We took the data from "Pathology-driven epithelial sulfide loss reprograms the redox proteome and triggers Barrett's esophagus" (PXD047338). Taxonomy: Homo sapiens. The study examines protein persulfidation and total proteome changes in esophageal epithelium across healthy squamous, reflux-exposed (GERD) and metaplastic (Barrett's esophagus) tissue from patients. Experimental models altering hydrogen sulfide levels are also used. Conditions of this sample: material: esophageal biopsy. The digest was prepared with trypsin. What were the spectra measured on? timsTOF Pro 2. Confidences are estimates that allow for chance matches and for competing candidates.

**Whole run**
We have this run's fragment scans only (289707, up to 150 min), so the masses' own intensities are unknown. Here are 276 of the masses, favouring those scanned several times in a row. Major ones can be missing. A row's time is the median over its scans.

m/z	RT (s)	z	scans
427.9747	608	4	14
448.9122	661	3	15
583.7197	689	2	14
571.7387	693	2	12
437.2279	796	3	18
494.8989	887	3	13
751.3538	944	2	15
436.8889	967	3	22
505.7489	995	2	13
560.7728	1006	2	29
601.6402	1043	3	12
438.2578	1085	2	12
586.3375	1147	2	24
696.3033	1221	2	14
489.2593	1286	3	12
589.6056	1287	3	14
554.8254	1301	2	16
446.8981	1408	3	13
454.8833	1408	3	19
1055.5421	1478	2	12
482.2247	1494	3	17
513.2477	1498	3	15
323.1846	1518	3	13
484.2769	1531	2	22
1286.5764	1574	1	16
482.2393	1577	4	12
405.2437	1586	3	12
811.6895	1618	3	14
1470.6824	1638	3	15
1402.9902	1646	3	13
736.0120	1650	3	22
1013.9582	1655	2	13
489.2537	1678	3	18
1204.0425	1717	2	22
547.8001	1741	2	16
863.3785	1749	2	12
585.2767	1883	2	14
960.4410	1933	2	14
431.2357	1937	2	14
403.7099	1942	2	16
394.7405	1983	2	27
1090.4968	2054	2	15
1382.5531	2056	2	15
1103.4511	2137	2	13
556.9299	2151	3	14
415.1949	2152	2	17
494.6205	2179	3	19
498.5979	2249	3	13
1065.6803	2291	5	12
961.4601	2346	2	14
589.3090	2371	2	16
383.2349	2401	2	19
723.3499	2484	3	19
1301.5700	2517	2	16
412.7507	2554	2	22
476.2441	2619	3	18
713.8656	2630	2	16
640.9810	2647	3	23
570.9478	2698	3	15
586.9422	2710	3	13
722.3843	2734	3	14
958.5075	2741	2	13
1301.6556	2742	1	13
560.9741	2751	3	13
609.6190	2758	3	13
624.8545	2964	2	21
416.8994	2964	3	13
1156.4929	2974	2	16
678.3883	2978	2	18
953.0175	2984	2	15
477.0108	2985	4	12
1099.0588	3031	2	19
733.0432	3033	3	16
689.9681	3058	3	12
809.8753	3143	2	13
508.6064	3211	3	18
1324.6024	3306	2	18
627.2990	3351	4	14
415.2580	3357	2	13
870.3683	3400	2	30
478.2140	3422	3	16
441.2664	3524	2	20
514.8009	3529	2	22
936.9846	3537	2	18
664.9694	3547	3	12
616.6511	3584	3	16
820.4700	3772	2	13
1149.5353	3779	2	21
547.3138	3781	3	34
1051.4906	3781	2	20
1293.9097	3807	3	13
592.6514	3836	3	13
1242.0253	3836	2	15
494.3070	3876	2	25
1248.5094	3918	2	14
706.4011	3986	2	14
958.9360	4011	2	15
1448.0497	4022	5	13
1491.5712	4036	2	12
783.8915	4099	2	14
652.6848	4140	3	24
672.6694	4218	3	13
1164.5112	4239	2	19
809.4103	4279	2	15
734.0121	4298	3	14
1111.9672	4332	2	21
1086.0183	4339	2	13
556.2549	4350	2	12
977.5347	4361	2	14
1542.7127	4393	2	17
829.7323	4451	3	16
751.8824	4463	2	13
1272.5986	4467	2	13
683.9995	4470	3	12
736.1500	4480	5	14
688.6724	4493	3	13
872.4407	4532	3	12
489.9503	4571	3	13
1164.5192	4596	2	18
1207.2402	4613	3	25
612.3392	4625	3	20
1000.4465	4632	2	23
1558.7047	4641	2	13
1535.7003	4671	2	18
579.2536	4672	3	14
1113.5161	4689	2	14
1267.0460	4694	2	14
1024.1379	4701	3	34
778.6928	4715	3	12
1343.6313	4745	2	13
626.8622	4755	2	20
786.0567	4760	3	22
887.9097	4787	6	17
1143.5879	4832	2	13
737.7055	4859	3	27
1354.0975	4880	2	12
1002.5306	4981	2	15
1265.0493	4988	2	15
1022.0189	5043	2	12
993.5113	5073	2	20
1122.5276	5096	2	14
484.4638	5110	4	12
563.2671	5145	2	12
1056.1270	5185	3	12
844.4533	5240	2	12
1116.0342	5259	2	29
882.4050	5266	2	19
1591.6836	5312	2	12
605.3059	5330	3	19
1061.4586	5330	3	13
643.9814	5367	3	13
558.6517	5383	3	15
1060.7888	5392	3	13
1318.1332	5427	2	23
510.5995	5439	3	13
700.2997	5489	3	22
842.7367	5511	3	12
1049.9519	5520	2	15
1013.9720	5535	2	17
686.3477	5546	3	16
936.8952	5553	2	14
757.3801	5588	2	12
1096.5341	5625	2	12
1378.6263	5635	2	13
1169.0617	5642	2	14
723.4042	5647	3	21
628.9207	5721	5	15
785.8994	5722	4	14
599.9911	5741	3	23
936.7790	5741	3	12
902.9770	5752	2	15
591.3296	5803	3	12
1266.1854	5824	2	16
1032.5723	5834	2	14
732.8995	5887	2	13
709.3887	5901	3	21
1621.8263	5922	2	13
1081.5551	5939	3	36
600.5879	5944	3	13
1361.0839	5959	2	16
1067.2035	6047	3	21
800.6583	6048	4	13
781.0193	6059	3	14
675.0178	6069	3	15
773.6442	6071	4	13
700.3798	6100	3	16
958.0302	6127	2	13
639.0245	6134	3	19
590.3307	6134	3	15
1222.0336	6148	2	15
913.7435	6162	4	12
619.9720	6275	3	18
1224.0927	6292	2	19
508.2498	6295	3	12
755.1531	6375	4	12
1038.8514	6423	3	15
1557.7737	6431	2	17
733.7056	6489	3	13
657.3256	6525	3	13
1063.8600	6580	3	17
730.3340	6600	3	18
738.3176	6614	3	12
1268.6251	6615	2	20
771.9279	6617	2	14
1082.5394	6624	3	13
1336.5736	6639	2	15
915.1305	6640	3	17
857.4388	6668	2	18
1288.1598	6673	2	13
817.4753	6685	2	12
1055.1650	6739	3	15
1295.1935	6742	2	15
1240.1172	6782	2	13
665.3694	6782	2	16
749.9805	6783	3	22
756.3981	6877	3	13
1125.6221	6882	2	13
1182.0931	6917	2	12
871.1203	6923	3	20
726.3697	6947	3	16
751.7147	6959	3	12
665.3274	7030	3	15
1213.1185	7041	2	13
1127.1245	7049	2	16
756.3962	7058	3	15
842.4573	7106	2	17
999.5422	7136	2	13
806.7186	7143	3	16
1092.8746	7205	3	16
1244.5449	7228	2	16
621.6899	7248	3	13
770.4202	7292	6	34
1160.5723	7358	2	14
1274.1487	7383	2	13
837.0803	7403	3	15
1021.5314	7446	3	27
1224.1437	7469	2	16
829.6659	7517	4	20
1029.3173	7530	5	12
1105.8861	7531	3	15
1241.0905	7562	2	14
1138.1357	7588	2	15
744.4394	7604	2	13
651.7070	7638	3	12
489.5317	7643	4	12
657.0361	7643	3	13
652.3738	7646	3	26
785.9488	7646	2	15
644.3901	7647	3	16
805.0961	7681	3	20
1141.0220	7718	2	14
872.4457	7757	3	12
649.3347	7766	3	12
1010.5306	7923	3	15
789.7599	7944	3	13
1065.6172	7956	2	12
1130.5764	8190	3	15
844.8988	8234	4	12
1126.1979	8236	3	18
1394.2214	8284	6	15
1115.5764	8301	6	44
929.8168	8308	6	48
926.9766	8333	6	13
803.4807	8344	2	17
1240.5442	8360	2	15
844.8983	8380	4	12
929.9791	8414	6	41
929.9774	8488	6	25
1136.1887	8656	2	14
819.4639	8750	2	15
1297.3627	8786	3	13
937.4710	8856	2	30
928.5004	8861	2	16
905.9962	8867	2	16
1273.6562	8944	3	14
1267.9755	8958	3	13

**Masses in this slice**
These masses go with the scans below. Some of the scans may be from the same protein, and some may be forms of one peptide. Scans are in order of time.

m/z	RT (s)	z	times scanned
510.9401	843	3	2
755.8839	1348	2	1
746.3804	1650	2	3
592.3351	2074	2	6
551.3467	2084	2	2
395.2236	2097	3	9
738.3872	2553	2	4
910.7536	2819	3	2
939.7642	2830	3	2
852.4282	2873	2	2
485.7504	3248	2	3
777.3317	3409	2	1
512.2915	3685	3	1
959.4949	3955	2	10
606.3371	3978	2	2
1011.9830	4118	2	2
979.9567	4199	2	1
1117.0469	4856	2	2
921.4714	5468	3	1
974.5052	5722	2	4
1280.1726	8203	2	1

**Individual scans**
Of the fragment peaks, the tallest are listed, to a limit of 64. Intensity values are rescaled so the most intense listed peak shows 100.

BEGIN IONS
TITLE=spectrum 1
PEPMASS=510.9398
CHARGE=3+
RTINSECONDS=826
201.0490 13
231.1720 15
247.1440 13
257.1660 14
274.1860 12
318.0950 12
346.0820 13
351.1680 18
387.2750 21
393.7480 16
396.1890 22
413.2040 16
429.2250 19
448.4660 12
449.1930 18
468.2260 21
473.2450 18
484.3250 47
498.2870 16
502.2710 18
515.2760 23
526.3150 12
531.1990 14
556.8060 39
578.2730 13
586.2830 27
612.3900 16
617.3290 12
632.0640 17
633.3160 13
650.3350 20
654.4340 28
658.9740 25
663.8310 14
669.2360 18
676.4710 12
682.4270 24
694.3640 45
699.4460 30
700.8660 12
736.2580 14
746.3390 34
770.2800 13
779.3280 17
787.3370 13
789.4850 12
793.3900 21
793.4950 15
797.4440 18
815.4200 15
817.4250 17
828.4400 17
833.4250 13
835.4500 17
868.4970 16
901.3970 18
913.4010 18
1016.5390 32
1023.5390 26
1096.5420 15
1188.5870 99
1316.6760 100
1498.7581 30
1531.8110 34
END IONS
Matches:
- LTKGDDDSSKPIVR: 99%
Protein: GPALPP motifs-containing protein 1 (GPALPP1, Q8IXQ4)
Annotation:
274.19 → y2
318.10 → int DDS
387.28 → y3
393.75 → y7^2
473.25 → y13^3
484.33 → y4
515.28 → b5
586.28 → y11-NH3^2
650.34 → y12-NH3^2
682.43 → y6-NH3
699.45 → y6
700.87 → y13-NH3^2
901.40 → b9-H2O
1016.54 → y9
1188.59 → y11
1316.68 → y12

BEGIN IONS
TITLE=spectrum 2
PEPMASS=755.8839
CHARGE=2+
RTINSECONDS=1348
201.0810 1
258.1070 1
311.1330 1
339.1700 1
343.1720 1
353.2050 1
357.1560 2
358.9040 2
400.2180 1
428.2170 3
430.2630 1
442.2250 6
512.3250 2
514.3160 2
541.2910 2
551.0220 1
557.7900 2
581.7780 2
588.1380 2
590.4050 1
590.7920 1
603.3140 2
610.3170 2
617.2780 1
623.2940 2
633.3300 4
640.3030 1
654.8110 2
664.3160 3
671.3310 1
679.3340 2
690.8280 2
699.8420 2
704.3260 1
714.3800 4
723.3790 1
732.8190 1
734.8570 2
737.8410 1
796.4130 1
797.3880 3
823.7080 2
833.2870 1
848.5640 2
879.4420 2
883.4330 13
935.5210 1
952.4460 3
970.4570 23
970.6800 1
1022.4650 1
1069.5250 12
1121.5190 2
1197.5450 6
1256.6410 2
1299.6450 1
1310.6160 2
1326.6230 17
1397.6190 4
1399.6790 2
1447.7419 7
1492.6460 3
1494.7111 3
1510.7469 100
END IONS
Matches:
- LAEQVSSYNESKR: 90%
Protein: GPALPP motifs-containing protein 1 (GPALPP1, Q8IXQ4)
Annotation:
442.23 → b4
541.29 → b5
590.79 → y10-NH3^2
610.32 → b6-H2O
633.33 → y5
654.81 → y11-H2O^2
690.83 → y12-NH3^2
883.43 → y7
952.45 → y8-H2O
970.46 → y8
1069.53 → y9
1121.52 → b10
1326.62 → y11
1510.75 → parent

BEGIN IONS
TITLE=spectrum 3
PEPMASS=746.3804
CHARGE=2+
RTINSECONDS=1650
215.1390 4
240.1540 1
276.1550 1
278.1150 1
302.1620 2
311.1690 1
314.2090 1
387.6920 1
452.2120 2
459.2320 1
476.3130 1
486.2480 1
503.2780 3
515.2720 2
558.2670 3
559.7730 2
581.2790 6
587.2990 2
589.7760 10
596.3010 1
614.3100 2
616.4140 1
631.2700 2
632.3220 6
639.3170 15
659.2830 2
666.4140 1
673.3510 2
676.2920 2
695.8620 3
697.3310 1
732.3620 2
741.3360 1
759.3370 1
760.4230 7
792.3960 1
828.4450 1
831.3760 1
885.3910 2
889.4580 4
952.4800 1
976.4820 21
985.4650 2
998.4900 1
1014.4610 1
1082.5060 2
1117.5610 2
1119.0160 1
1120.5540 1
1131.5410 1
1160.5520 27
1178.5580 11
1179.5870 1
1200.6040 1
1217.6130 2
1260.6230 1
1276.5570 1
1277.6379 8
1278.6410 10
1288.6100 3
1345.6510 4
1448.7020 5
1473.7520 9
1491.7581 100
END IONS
Matches:
- TLVW(ox)SEKEQVEK: 90%
Protein: Leukotriene A-4 hydrolase (LTA4H, P09960)
Annotation:
215.14 → b2
276.16 → y2
314.21 → b3
486.25 → y4-NH3
503.28 → y4
581.28 → y9-NH3^2
614.31 → y5-H2O
632.32 → y5
639.32 → y10^2
695.86 → y11^2
732.36 → b6
760.42 → y6
889.46 → y7
976.48 → y8
1117.56 → b9
1160.55 → y9-H2O
1178.56 → y9
1260.62 → y10-NH3
1277.64 → y10
1278.64 → y10 M+1
1345.65 → b11
1491.76 → parent

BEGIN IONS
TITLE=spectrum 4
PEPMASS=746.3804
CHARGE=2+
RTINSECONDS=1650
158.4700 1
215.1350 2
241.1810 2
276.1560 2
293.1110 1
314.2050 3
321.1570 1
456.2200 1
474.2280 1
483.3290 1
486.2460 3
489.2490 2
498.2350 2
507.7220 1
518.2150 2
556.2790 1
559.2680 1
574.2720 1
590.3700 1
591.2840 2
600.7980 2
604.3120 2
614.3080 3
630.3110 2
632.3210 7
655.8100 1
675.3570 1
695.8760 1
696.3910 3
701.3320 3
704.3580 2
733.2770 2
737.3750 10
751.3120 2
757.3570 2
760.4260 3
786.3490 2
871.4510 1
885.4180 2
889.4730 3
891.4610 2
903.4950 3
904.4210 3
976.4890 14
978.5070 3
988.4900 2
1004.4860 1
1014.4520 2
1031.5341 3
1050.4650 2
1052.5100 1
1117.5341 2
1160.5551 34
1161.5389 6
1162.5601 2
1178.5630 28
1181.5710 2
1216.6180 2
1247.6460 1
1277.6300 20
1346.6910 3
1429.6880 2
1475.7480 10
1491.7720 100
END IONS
The same precursor as scan 3 and at about the same time. Shared peaks include that scan's y2, y5, y6, y7, y8, y9, y10 and y11^2.
Matches:
- TLVW(ox)SEKEQVEK: 90%
Protein: Leukotriene A-4 hydrolase (LTA4H, P09960)
Annotation:
215.14 → b2
276.16 → y2
314.21 → b3
486.25 → b8-H2O^2
559.27 → b9^2
614.31 → y5-H2O
630.31 → y10-H2O^2
632.32 → y5
695.88 → y11^2
737.38 → parent-H2O^2
760.43 → y6
871.45 → y7-H2O
889.47 → y7
976.49 → y8
1117.53 → b9
1160.56 → y9-H2O
1161.54 → y9-NH3
1178.56 → y9
1216.62 → b10
1277.63 → y10

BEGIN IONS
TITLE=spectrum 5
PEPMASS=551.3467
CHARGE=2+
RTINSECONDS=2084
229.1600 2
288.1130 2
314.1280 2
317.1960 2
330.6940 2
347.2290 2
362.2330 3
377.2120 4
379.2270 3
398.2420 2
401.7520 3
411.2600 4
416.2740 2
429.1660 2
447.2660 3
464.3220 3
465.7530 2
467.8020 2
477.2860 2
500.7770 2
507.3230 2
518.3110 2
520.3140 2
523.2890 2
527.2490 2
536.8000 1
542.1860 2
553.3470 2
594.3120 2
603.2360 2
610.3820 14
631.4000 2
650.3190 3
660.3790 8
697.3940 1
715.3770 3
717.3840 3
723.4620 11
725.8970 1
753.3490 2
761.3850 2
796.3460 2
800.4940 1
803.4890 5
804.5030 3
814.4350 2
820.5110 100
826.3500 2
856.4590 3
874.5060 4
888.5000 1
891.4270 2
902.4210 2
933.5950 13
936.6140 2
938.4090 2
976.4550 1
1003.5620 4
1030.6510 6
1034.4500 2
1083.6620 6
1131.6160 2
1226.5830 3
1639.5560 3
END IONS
Matches:
- APLPLGHIKR: 99%
Protein: Leukotriene A-4 hydrolase (LTA4H, P09960)
Annotation:
362.23 → y6^2
379.23 → b4
507.32 → y9-NH3^2
553.35 → y4
610.38 → y5
723.46 → y6
803.49 → y7-NH3
820.51 → y7
933.60 → y8
1030.65 → y9

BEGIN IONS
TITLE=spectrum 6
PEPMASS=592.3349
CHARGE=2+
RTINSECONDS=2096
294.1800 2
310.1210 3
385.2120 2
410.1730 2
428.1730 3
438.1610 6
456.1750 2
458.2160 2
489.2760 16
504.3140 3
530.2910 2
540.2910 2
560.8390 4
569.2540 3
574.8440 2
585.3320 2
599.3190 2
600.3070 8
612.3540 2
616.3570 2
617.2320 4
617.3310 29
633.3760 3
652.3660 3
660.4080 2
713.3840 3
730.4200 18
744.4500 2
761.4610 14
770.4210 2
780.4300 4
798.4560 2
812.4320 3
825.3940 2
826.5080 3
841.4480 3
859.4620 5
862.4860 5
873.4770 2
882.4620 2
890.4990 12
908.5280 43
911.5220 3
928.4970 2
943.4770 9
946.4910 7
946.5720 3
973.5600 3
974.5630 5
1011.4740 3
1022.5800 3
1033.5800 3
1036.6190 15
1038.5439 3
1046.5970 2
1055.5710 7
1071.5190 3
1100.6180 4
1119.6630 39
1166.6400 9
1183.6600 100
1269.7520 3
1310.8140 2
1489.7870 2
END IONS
Matches:
- M(ox)KFTRPLFK: 99%
Protein: Leukotriene A-4 hydrolase (LTA4H, P09960)
Annotation:
294.18 → y2
504.31 → y4
660.41 → y5
761.46 → y6
862.49 → a7
890.50 → b7
908.53 → y7
973.56 → b8-CH4SO
1036.62 → y8
1183.66 → parent

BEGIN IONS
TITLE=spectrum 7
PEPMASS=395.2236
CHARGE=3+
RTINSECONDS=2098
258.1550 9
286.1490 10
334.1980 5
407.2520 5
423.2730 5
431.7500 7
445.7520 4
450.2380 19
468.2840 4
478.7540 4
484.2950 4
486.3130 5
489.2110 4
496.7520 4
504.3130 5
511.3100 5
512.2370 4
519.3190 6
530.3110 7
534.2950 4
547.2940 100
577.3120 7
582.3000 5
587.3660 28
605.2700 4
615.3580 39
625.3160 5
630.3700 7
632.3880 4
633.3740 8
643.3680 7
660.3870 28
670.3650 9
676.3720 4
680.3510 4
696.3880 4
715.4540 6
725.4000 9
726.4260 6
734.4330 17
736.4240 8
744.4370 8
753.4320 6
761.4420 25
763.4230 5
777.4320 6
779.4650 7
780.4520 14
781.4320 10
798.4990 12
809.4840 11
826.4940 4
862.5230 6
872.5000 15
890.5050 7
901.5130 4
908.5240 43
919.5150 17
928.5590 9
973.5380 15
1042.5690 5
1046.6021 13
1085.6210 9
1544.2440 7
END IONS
Same neutral mass as scan 6, at another charge and at about the same time. Recurring here: scan 6's b7, y4 and y7.
Matches:
- M(ox)KFTRPLFK: 80%
Protein: Leukotriene A-4 hydrolase (LTA4H, P09960), if the peptide is right
Annotation:
445.75 → b7^2
504.31 → y4
680.35 → b5
744.44 → y6-NH3
826.49 → b7-CH4SO
890.51 → b7
908.52 → y7

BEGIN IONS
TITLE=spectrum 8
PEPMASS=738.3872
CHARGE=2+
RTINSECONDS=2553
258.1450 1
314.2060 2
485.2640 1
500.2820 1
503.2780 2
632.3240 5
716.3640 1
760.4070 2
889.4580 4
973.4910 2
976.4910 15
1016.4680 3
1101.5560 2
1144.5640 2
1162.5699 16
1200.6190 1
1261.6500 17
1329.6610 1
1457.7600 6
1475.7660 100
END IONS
Against scan 3, the neutral mass is about 15.99 Da lighter. The peaks in common include scan 3's b3, y4, y5, y6, y7 and y8. Moved by the same mass: that scan's b6 to 716.36, b9 to 1101.56, b11 to 1329.66, y9 to 1162.57, y10 to 1261.65.
Matches:
- TLVWSEKEQVEK: 99%
Protein: Leukotriene A-4 hydrolase (LTA4H, P09960)
Annotation:
258.15 → y2-H2O
314.21 → b3
485.26 → y4-H2O
500.28 → b4
503.28 → y4
632.32 → y5
716.36 → b6
760.41 → y6
889.46 → y7
973.49 → b8
976.49 → y8
1101.56 → b9
1144.56 → y9-H2O
1162.57 → y9
1200.62 → b10
1261.65 → y10
1329.66 → b11
1475.77 → parent

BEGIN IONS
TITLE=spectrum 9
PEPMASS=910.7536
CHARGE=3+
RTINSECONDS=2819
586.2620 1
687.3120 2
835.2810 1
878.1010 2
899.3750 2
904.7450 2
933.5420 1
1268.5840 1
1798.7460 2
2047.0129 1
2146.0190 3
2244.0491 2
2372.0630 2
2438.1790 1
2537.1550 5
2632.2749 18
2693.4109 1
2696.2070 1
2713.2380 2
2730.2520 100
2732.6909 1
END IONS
Matches:
- GHYEVTGS(ph)DDETGKLQGSGVSLASKK: 35%
- GHYEVTGSDDET(ph)GKLQGSGVSLASKK: 15%
Same sequence; the site is what is uncertain.
Protein: Neuroblast differentiation-associated protein AHNAK (AHNAK, Q09666), if the peptide is right
Annotation (first sequence):
586.26 → b5
687.31 → b6
878.10 → parent-H3PO4^3
899.38 → b16^2
904.75 → parent-H2O^3
933.54 → y10
1268.58 → y24^2
2047.01 → y21-H3PO4
2244.05 → y22
2438.18 → y24-H3PO4
2730.25 → parent

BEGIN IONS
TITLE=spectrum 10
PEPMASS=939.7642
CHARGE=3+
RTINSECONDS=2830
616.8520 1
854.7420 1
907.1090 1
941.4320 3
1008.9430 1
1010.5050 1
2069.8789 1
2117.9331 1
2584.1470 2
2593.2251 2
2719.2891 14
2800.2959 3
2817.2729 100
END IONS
Matches:
- SKGHYEVTGSDDETGKLQGS(ph)GVSLASK: 10%
- SKGHYEVTGSDDETGKLQGSGVS(ph)LASK: 10%
- SKGHYEVTGSDDETGKLQGSGVSLAS(ph)K: 10%
- SKGHYEVTGS(ph)DDETGKLQGSGVSLASK: 10%
Same sequence; the site is what is uncertain.
Protein: Neuroblast differentiation-associated protein AHNAK (AHNAK, Q09666), if the peptide is right
Annotation (first sequence):
907.11 → parent-H3PO4^3
941.43 → b9-H2O
1008.94 → y20^2
2584.15 → b25

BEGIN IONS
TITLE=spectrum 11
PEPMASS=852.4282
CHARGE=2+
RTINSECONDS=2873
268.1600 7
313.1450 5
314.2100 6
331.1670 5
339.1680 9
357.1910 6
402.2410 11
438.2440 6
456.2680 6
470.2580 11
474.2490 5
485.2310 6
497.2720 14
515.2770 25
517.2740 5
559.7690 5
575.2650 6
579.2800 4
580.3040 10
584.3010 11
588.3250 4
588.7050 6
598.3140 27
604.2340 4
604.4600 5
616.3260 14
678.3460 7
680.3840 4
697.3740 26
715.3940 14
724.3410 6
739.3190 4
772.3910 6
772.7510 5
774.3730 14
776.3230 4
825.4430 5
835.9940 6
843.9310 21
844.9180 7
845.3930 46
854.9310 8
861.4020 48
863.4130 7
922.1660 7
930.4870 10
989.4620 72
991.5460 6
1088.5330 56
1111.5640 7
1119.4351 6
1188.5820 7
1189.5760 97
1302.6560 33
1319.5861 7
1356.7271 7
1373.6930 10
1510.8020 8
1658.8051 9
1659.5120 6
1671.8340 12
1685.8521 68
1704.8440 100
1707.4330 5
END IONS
Matches:
- TGTAALTVQSQEDNLR: 99%
Protein: Leukotriene A-4 hydrolase (LTA4H, P09960)
Annotation:
313.15 → b4-H2O
402.24 → y3
497.27 → b6-H2O
515.28 → b6
517.27 → y4
598.31 → b7-H2O
616.33 → b7
678.35 → y12-H2O^2
697.37 → b8-H2O
715.39 → b8
774.37 → y6
825.44 → b9-H2O
861.40 → y7
930.49 → b10
989.46 → y8
1088.53 → y9
1189.58 → y10
1302.66 → y11
1373.69 → y12

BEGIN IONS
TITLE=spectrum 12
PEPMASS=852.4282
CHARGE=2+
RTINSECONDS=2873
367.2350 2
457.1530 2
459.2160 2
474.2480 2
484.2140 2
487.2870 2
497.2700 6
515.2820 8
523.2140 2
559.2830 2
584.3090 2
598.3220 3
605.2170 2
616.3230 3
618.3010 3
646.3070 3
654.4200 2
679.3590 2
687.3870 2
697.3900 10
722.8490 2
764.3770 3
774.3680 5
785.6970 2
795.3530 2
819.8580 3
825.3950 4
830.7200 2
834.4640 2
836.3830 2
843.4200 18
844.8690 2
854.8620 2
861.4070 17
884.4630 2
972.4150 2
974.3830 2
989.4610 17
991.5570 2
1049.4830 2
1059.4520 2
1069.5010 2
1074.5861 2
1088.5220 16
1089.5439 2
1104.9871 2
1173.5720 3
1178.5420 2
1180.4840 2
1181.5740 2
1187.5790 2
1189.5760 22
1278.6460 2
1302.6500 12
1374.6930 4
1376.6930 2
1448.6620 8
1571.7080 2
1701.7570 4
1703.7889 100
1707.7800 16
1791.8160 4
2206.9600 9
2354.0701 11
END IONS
Same precursor as scan 11 and at about the same time. Recurring here: that scan's b6, b7, y6, y7, y8, y9, y10 and y11.
Matches:
- TGTAALTVQSQEDNLR: 99%
Protein: Leukotriene A-4 hydrolase (LTA4H, P09960)
Annotation:
487.29 → a6
497.27 → b6-H2O
515.28 → b6
598.32 → b7-H2O
616.32 → b7
646.31 → y5
697.39 → b8-H2O
764.38 → y14-H2O^2
774.37 → y6
843.42 → parent-H2O^2
861.41 → y7
972.42 → y8-NH3
989.46 → y8
1088.52 → y9
1187.58 → b12
1189.58 → y10
1302.65 → y11

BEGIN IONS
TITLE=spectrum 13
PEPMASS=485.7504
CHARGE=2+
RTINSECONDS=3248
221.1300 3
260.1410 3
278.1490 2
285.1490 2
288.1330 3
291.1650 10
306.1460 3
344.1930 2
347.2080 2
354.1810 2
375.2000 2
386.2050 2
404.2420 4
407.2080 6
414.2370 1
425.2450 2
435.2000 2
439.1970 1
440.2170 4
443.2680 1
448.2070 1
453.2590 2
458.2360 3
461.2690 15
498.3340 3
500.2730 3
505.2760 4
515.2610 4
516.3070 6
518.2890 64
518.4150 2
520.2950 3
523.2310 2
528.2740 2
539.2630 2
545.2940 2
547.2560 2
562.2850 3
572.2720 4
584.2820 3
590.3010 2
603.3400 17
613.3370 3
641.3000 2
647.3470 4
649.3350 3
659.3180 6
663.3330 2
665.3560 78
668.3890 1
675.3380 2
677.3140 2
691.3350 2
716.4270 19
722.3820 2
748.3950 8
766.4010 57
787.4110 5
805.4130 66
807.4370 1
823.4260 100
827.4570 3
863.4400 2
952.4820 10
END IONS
Matches:
- FGTFGGLGSK: 99%
Protein: Neuroblast differentiation-associated protein AHNAK (AHNAK, Q09666)
Annotation:
278.15 → a3
288.13 → b3-H2O
291.17 → y3
306.15 → b3
375.20 → int FGGL
404.24 → y4
435.20 → b4-H2O
461.27 → y5
500.27 → y6-H2O
518.29 → y6
647.35 → y7-H2O
665.36 → y7
748.40 → y8-H2O
766.40 → y8
805.41 → y9-H2O
823.43 → y9

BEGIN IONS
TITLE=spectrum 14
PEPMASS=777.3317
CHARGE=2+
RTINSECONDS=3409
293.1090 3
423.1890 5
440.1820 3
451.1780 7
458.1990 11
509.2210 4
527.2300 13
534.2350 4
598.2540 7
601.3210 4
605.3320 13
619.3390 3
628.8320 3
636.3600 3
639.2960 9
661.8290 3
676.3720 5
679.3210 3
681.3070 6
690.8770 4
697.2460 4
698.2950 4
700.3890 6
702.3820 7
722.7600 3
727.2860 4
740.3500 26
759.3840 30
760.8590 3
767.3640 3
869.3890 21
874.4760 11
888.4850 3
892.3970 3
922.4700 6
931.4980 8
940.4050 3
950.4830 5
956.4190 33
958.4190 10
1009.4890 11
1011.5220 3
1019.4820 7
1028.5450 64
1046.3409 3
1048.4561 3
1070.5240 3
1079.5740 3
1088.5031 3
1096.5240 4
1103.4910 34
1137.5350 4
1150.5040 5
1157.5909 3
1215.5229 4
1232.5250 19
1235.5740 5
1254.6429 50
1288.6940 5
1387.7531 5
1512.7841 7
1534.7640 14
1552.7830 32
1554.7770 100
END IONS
Matches:
- SAYEFSETESM(diox)LK: 85%
Protein: Leukotriene A-4 hydrolase (LTA4H, P09960)
Annotation:
440.18 → int YEF
451.18 → b4
598.25 → b5
639.30 → y5
698.30 → y11^2
740.35 → y6
869.39 → y7
956.42 → y8
1103.49 → y9
1215.52 → y10-NH3
1232.53 → y10

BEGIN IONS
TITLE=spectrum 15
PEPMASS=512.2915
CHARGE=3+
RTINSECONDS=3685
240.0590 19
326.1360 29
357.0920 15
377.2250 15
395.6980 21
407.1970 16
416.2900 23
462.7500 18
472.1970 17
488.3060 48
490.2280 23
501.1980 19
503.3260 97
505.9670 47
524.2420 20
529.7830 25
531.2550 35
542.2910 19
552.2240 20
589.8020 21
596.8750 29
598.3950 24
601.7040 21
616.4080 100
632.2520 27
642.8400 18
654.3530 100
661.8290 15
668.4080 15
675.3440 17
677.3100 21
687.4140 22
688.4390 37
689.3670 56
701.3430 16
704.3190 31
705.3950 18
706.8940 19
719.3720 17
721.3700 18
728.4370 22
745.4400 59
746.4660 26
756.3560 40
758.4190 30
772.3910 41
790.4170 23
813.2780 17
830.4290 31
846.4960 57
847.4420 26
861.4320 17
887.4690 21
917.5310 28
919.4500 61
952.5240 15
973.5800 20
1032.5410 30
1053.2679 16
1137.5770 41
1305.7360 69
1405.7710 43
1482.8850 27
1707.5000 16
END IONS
Matches:
- KFNLDATELSIRK: 99%
Protein: Syntaxin-6 (STX6, O43752)
Annotation:
395.70 → b7^2
416.29 → y3
490.23 → int FNLD
503.33 → y4
598.40 → y5-H2O
616.41 → y5
689.37 → b6
728.44 → y6-NH3
745.44 → y6
772.39 → b7-H2O
790.42 → b7
846.50 → y7
917.53 → y8
919.45 → b8
1032.54 → b9

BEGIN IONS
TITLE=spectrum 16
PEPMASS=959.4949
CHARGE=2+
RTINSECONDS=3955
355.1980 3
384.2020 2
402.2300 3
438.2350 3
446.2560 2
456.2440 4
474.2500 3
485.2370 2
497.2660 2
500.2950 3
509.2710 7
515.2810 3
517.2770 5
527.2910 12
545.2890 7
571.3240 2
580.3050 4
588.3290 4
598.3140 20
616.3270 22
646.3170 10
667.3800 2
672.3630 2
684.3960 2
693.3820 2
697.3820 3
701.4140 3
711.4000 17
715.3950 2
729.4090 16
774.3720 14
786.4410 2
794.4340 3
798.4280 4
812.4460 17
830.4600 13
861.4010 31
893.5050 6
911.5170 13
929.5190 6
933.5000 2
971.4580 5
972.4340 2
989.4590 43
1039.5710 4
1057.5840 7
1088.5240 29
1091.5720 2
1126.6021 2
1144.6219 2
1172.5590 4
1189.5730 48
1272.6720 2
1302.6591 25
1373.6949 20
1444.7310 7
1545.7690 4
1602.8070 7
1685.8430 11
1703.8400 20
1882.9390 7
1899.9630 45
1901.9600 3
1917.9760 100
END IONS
Against scan 11, the neutral mass is about 214.13 Da heavier. Recurring here: scan 11's y4, y6, y7, y8, y9, y10, y11 and y12. Shifted by that mass: that scan's b6 to 729.41 (b8 here), b7 to 830.46 (b9 here), b8 to 929.52 (b10 here), b10 to 1144.62 (b12 here).
Matches:
- TLTGTAALTVQSQEDNLR: 99%
Protein: Leukotriene A-4 hydrolase (LTA4H, P09960)
Annotation:
355.20 → b4-H2O
446.26 → a5
456.24 → b5-H2O
474.25 → b5
517.28 → y4
545.29 → b6
588.33 → a7
598.31 → b7-H2O
616.33 → b7
646.32 → y5
701.41 → a8
711.40 → b8-H2O
729.41 → b8
774.37 → y6
812.45 → b9-H2O
830.46 → b9
861.40 → y7
911.52 → b10-H2O
929.52 → b10
971.46 → y8-H2O
972.43 → y8-NH3
989.46 → y8
1039.57 → b11-H2O
1057.58 → b11
1088.52 → y9
1126.60 → b12-H2O
1144.62 → b12
1172.56 → y10-NH3
1189.57 → y10
1272.67 → b13
1302.66 → y11
1373.69 → y12
1444.73 → y13
1545.77 → y14
1602.81 → y15
1685.84 → y16-H2O
1703.84 → y16
1917.98 → parent

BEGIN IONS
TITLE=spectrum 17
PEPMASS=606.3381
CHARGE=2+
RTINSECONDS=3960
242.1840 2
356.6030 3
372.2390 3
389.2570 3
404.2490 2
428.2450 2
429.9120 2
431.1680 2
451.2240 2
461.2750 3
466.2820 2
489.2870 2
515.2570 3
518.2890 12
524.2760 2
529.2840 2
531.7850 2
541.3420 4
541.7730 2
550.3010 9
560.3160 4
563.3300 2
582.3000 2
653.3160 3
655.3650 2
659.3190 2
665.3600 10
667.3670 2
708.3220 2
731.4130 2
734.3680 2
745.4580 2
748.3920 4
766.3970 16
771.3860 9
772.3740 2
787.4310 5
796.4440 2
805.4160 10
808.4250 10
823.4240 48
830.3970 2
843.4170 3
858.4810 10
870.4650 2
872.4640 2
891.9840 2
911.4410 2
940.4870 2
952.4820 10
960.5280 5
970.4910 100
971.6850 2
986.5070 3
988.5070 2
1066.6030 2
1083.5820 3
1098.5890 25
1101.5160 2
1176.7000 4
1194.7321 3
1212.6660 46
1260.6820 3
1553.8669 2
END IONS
Relative to scan 13, this peptide measures about 241.18 Da heavier. Shared peaks include that scan's y4, y5, y6, y7, y8 and y9.
Matches:
- LKFGTFGGLGSK: 99%
Protein: Neuroblast differentiation-associated protein AHNAK (AHNAK, Q09666)
Annotation:
242.18 → b2
389.26 → b3
404.25 → y4
461.28 → y5
518.29 → y6
524.28 → b11-H2O^2
665.36 → y7
734.37 → b7-NH3
748.39 → y8-H2O
766.40 → y8
805.42 → y9-H2O
808.43 → b8
823.42 → y9
952.48 → y10-H2O
960.53 → b10-H2O
970.49 → y10
1098.59 → y11

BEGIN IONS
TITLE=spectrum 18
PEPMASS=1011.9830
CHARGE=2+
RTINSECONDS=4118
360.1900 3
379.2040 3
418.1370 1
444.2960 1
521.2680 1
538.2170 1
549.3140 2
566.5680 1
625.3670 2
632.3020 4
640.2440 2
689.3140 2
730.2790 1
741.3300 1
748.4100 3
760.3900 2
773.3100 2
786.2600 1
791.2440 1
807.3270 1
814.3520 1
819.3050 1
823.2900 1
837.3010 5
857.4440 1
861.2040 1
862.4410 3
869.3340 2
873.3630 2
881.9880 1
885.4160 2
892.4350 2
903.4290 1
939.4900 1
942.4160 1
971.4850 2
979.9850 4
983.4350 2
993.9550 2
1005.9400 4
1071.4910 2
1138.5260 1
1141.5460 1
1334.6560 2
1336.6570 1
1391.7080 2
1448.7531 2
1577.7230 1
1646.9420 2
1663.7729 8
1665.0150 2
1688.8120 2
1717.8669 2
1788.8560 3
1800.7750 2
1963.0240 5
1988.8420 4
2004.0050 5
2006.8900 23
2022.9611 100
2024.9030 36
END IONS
Matches:
- M(ox)LVSGQGPVM(ox)ENAQGLGFR: 90%
Protein: Haloacid dehalogenase-like hydrolase domain-containing 5 (HDHD5, Q9BXW7)
Annotation:
360.19 → b3
379.20 → y3
549.31 → y5
632.30 → b6
689.31 → b7
748.41 → y7
862.44 → y8
979.99 → parent-CH4SO^2
1138.53 → y10
1334.66 → y12
1663.77 → y16
2022.96 → parent

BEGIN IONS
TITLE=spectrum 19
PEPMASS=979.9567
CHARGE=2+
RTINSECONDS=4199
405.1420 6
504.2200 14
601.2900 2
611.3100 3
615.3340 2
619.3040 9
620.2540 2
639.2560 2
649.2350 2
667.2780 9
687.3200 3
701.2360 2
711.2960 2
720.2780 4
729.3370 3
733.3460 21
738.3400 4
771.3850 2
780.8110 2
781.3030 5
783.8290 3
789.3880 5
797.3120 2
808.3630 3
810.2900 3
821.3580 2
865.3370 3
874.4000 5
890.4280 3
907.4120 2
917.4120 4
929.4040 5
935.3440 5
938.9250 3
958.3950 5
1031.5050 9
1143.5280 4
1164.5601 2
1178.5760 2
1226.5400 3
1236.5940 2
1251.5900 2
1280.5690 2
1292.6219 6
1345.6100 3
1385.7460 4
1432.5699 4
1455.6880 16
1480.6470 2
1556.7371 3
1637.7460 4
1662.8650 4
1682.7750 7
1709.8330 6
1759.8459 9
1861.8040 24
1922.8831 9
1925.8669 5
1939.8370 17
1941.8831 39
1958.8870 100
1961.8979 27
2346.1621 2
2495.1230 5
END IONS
Matches:
- M(ox)QEVYNFNAINN(deam)SEIR: 35%
Protein: Leukotriene A-4 hydrolase (LTA4H, P09960), if the peptide is right
Annotation:
405.14 → b3
504.22 → b4
601.29 → y5-H2O
619.30 → y5
667.28 → b5
733.35 → y6
781.30 → b6
1031.51 → y9
1178.58 → y10
1226.54 → b10
1292.62 → y11
1455.69 → y12
1958.89 → parent

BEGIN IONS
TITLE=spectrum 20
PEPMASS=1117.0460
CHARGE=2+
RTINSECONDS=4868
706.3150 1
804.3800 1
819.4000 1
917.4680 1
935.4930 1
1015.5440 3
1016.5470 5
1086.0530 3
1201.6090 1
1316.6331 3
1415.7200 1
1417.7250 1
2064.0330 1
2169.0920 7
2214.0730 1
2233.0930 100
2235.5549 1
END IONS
Matches:
- SM(ox)EIEVLVDADPVVDSSQKR: 90%
Protein: Cytosolic acyl coenzyme A thioester hydrolase (ACOT7, O00154)
Annotation:
917.47 → b8
935.49 → y17^2
1015.54 → y9
1201.61 → y11
1316.63 → y12
2233.09 → parent

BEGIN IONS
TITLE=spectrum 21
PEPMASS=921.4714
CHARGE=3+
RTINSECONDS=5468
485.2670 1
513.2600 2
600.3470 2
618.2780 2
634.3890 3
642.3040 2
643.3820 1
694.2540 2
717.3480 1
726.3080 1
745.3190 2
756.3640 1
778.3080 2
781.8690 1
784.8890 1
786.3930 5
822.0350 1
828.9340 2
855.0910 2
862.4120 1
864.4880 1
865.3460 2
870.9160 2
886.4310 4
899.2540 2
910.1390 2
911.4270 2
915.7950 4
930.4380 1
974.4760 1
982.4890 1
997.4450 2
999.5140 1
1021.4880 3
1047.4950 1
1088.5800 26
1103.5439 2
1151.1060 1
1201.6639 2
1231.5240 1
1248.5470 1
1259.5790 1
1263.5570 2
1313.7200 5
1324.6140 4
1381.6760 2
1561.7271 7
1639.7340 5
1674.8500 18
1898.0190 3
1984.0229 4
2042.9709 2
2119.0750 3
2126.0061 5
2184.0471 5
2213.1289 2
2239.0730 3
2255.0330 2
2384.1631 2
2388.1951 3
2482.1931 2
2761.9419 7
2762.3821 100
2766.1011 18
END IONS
Matches:
- LSSSSSNDSGNKVGIQLPEVELSVSTK: 90%
Protein: Neuroblast differentiation-associated protein AHNAK (AHNAK, Q09666)
Annotation:
634.39 → y6
717.35 → b15^2
778.31 → b8
865.35 → b9
886.43 → b18^2
915.80 → parent-NH3^3
1088.58 → y10
1151.11 → y22^2
1201.66 → y11
1263.56 → b13
1561.73 → b16
1674.85 → b17
1898.02 → y18
2388.20 → y23
2762.38 → parent

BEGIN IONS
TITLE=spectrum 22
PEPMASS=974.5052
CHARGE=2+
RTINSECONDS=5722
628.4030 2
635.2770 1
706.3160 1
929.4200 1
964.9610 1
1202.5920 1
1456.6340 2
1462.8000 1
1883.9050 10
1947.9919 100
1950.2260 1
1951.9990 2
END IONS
Matches:
- (pyro)-QSYKGSPM(ox)EISLPIALSK: 60%
Protein: Leukotriene A-4 hydrolase (LTA4H, P09960), if the peptide is right
Annotation:
628.40 → y6

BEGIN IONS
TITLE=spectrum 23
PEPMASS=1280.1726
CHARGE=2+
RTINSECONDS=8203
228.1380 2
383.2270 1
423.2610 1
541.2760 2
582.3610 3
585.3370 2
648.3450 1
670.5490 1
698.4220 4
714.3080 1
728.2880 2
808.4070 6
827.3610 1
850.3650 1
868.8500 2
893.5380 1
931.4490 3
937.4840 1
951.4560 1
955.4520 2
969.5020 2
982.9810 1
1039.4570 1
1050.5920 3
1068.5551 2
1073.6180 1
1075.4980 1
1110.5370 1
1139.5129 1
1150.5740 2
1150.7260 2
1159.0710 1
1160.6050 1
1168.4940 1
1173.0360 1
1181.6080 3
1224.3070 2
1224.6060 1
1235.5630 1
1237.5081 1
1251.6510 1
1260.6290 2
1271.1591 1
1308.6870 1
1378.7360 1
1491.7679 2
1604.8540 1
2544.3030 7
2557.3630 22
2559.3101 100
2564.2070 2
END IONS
Matches:
- LQLLNPEIEAEQILM(ox)SPNSYIK: 90%
Protein: Nuclear pore membrane glycoprotein 210 (NUP210, Q8TEM1)
Annotation:
423.26 → y3
582.36 → b5
808.41 → y7
955.45 → y8
1050.59 → b9
1068.56 → y9
1150.57 → y20-H2O^2
1181.61 → y10
1271.16 → parent-H2O^2
1378.74 → b12
1491.77 → y13-H2O

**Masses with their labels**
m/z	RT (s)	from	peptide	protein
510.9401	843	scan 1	LTKGDDDSSKPIVR	GPALPP1
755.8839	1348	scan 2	LAEQVSSYNESKR	GPALPP1
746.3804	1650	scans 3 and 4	TLVW(ox)SEKEQVEK	LTA4H
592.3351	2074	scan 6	M(ox)KFTRPLFK	LTA4H
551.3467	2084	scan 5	APLPLGHIKR	LTA4H
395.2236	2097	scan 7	M(ox)KFTRPLFK (uncertain)	LTA4H, if the peptide is right
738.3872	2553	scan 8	TLVWSEKEQVEK	LTA4H
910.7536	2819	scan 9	GHYEVTGS(ph)DDETGKLQGSGVSLASKK (only a guess)	AHNAK, if the peptide is right
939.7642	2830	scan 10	SKGHYEVTGSDDETGKLQGS(ph)GVSLASK (only a guess)	AHNAK, if the peptide is right
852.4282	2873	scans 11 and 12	TGTAALTVQSQEDNLR	LTA4H
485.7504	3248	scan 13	FGTFGGLGSK	AHNAK
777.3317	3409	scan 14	SAYEFSETESM(diox)LK	LTA4H
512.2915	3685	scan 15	KFNLDATELSIRK	STX6
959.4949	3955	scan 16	TLTGTAALTVQSQEDNLR	LTA4H
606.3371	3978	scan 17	LKFGTFGGLGSK	AHNAK
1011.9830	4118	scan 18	M(ox)LVSGQGPVM(ox)ENAQGLGFR	HDHD5
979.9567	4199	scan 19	M(ox)QEVYNFNAINN(deam)SEIR (only a guess)	LTA4H, if the peptide is right
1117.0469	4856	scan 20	SM(ox)EIEVLVDADPVVDSSQKR	ACOT7
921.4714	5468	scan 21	LSSSSSNDSGNKVGIQLPEVELSVSTK	AHNAK
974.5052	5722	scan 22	(pyro)-QSYKGSPM(ox)EISLPIALSK (uncertain)	LTA4H, if the peptide is right
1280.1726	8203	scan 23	LQLLNPEIEAEQILM(ox)SPNSYIK	NUP210

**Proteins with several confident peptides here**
- Scans 1 and 2: 2 peptides of GPALPP motifs-containing protein 1 (GPALPP1, Q8IXQ4). These scans cover residues 175-188 and 260-272 of its 340 residues.
- Scans 3, 4, 5, 6, 8, 11, 12, 14 and 16: 6 peptides of Leukotriene A-4 hydrolase (LTA4H, P09960). These scans cover residues 34-51, 219-243, 511-520 and 565-573 of its 611 residues. Scans 7, 19 and 22 may belong here too.
- Scans 13, 17 and 21: 3 peptides of Neuroblast differentiation-associated protein AHNAK (AHNAK, Q09666). These scans cover residues 5820-5831 and 5862-5888 of its 5890 residues. Scans 9 and 10 may belong here too.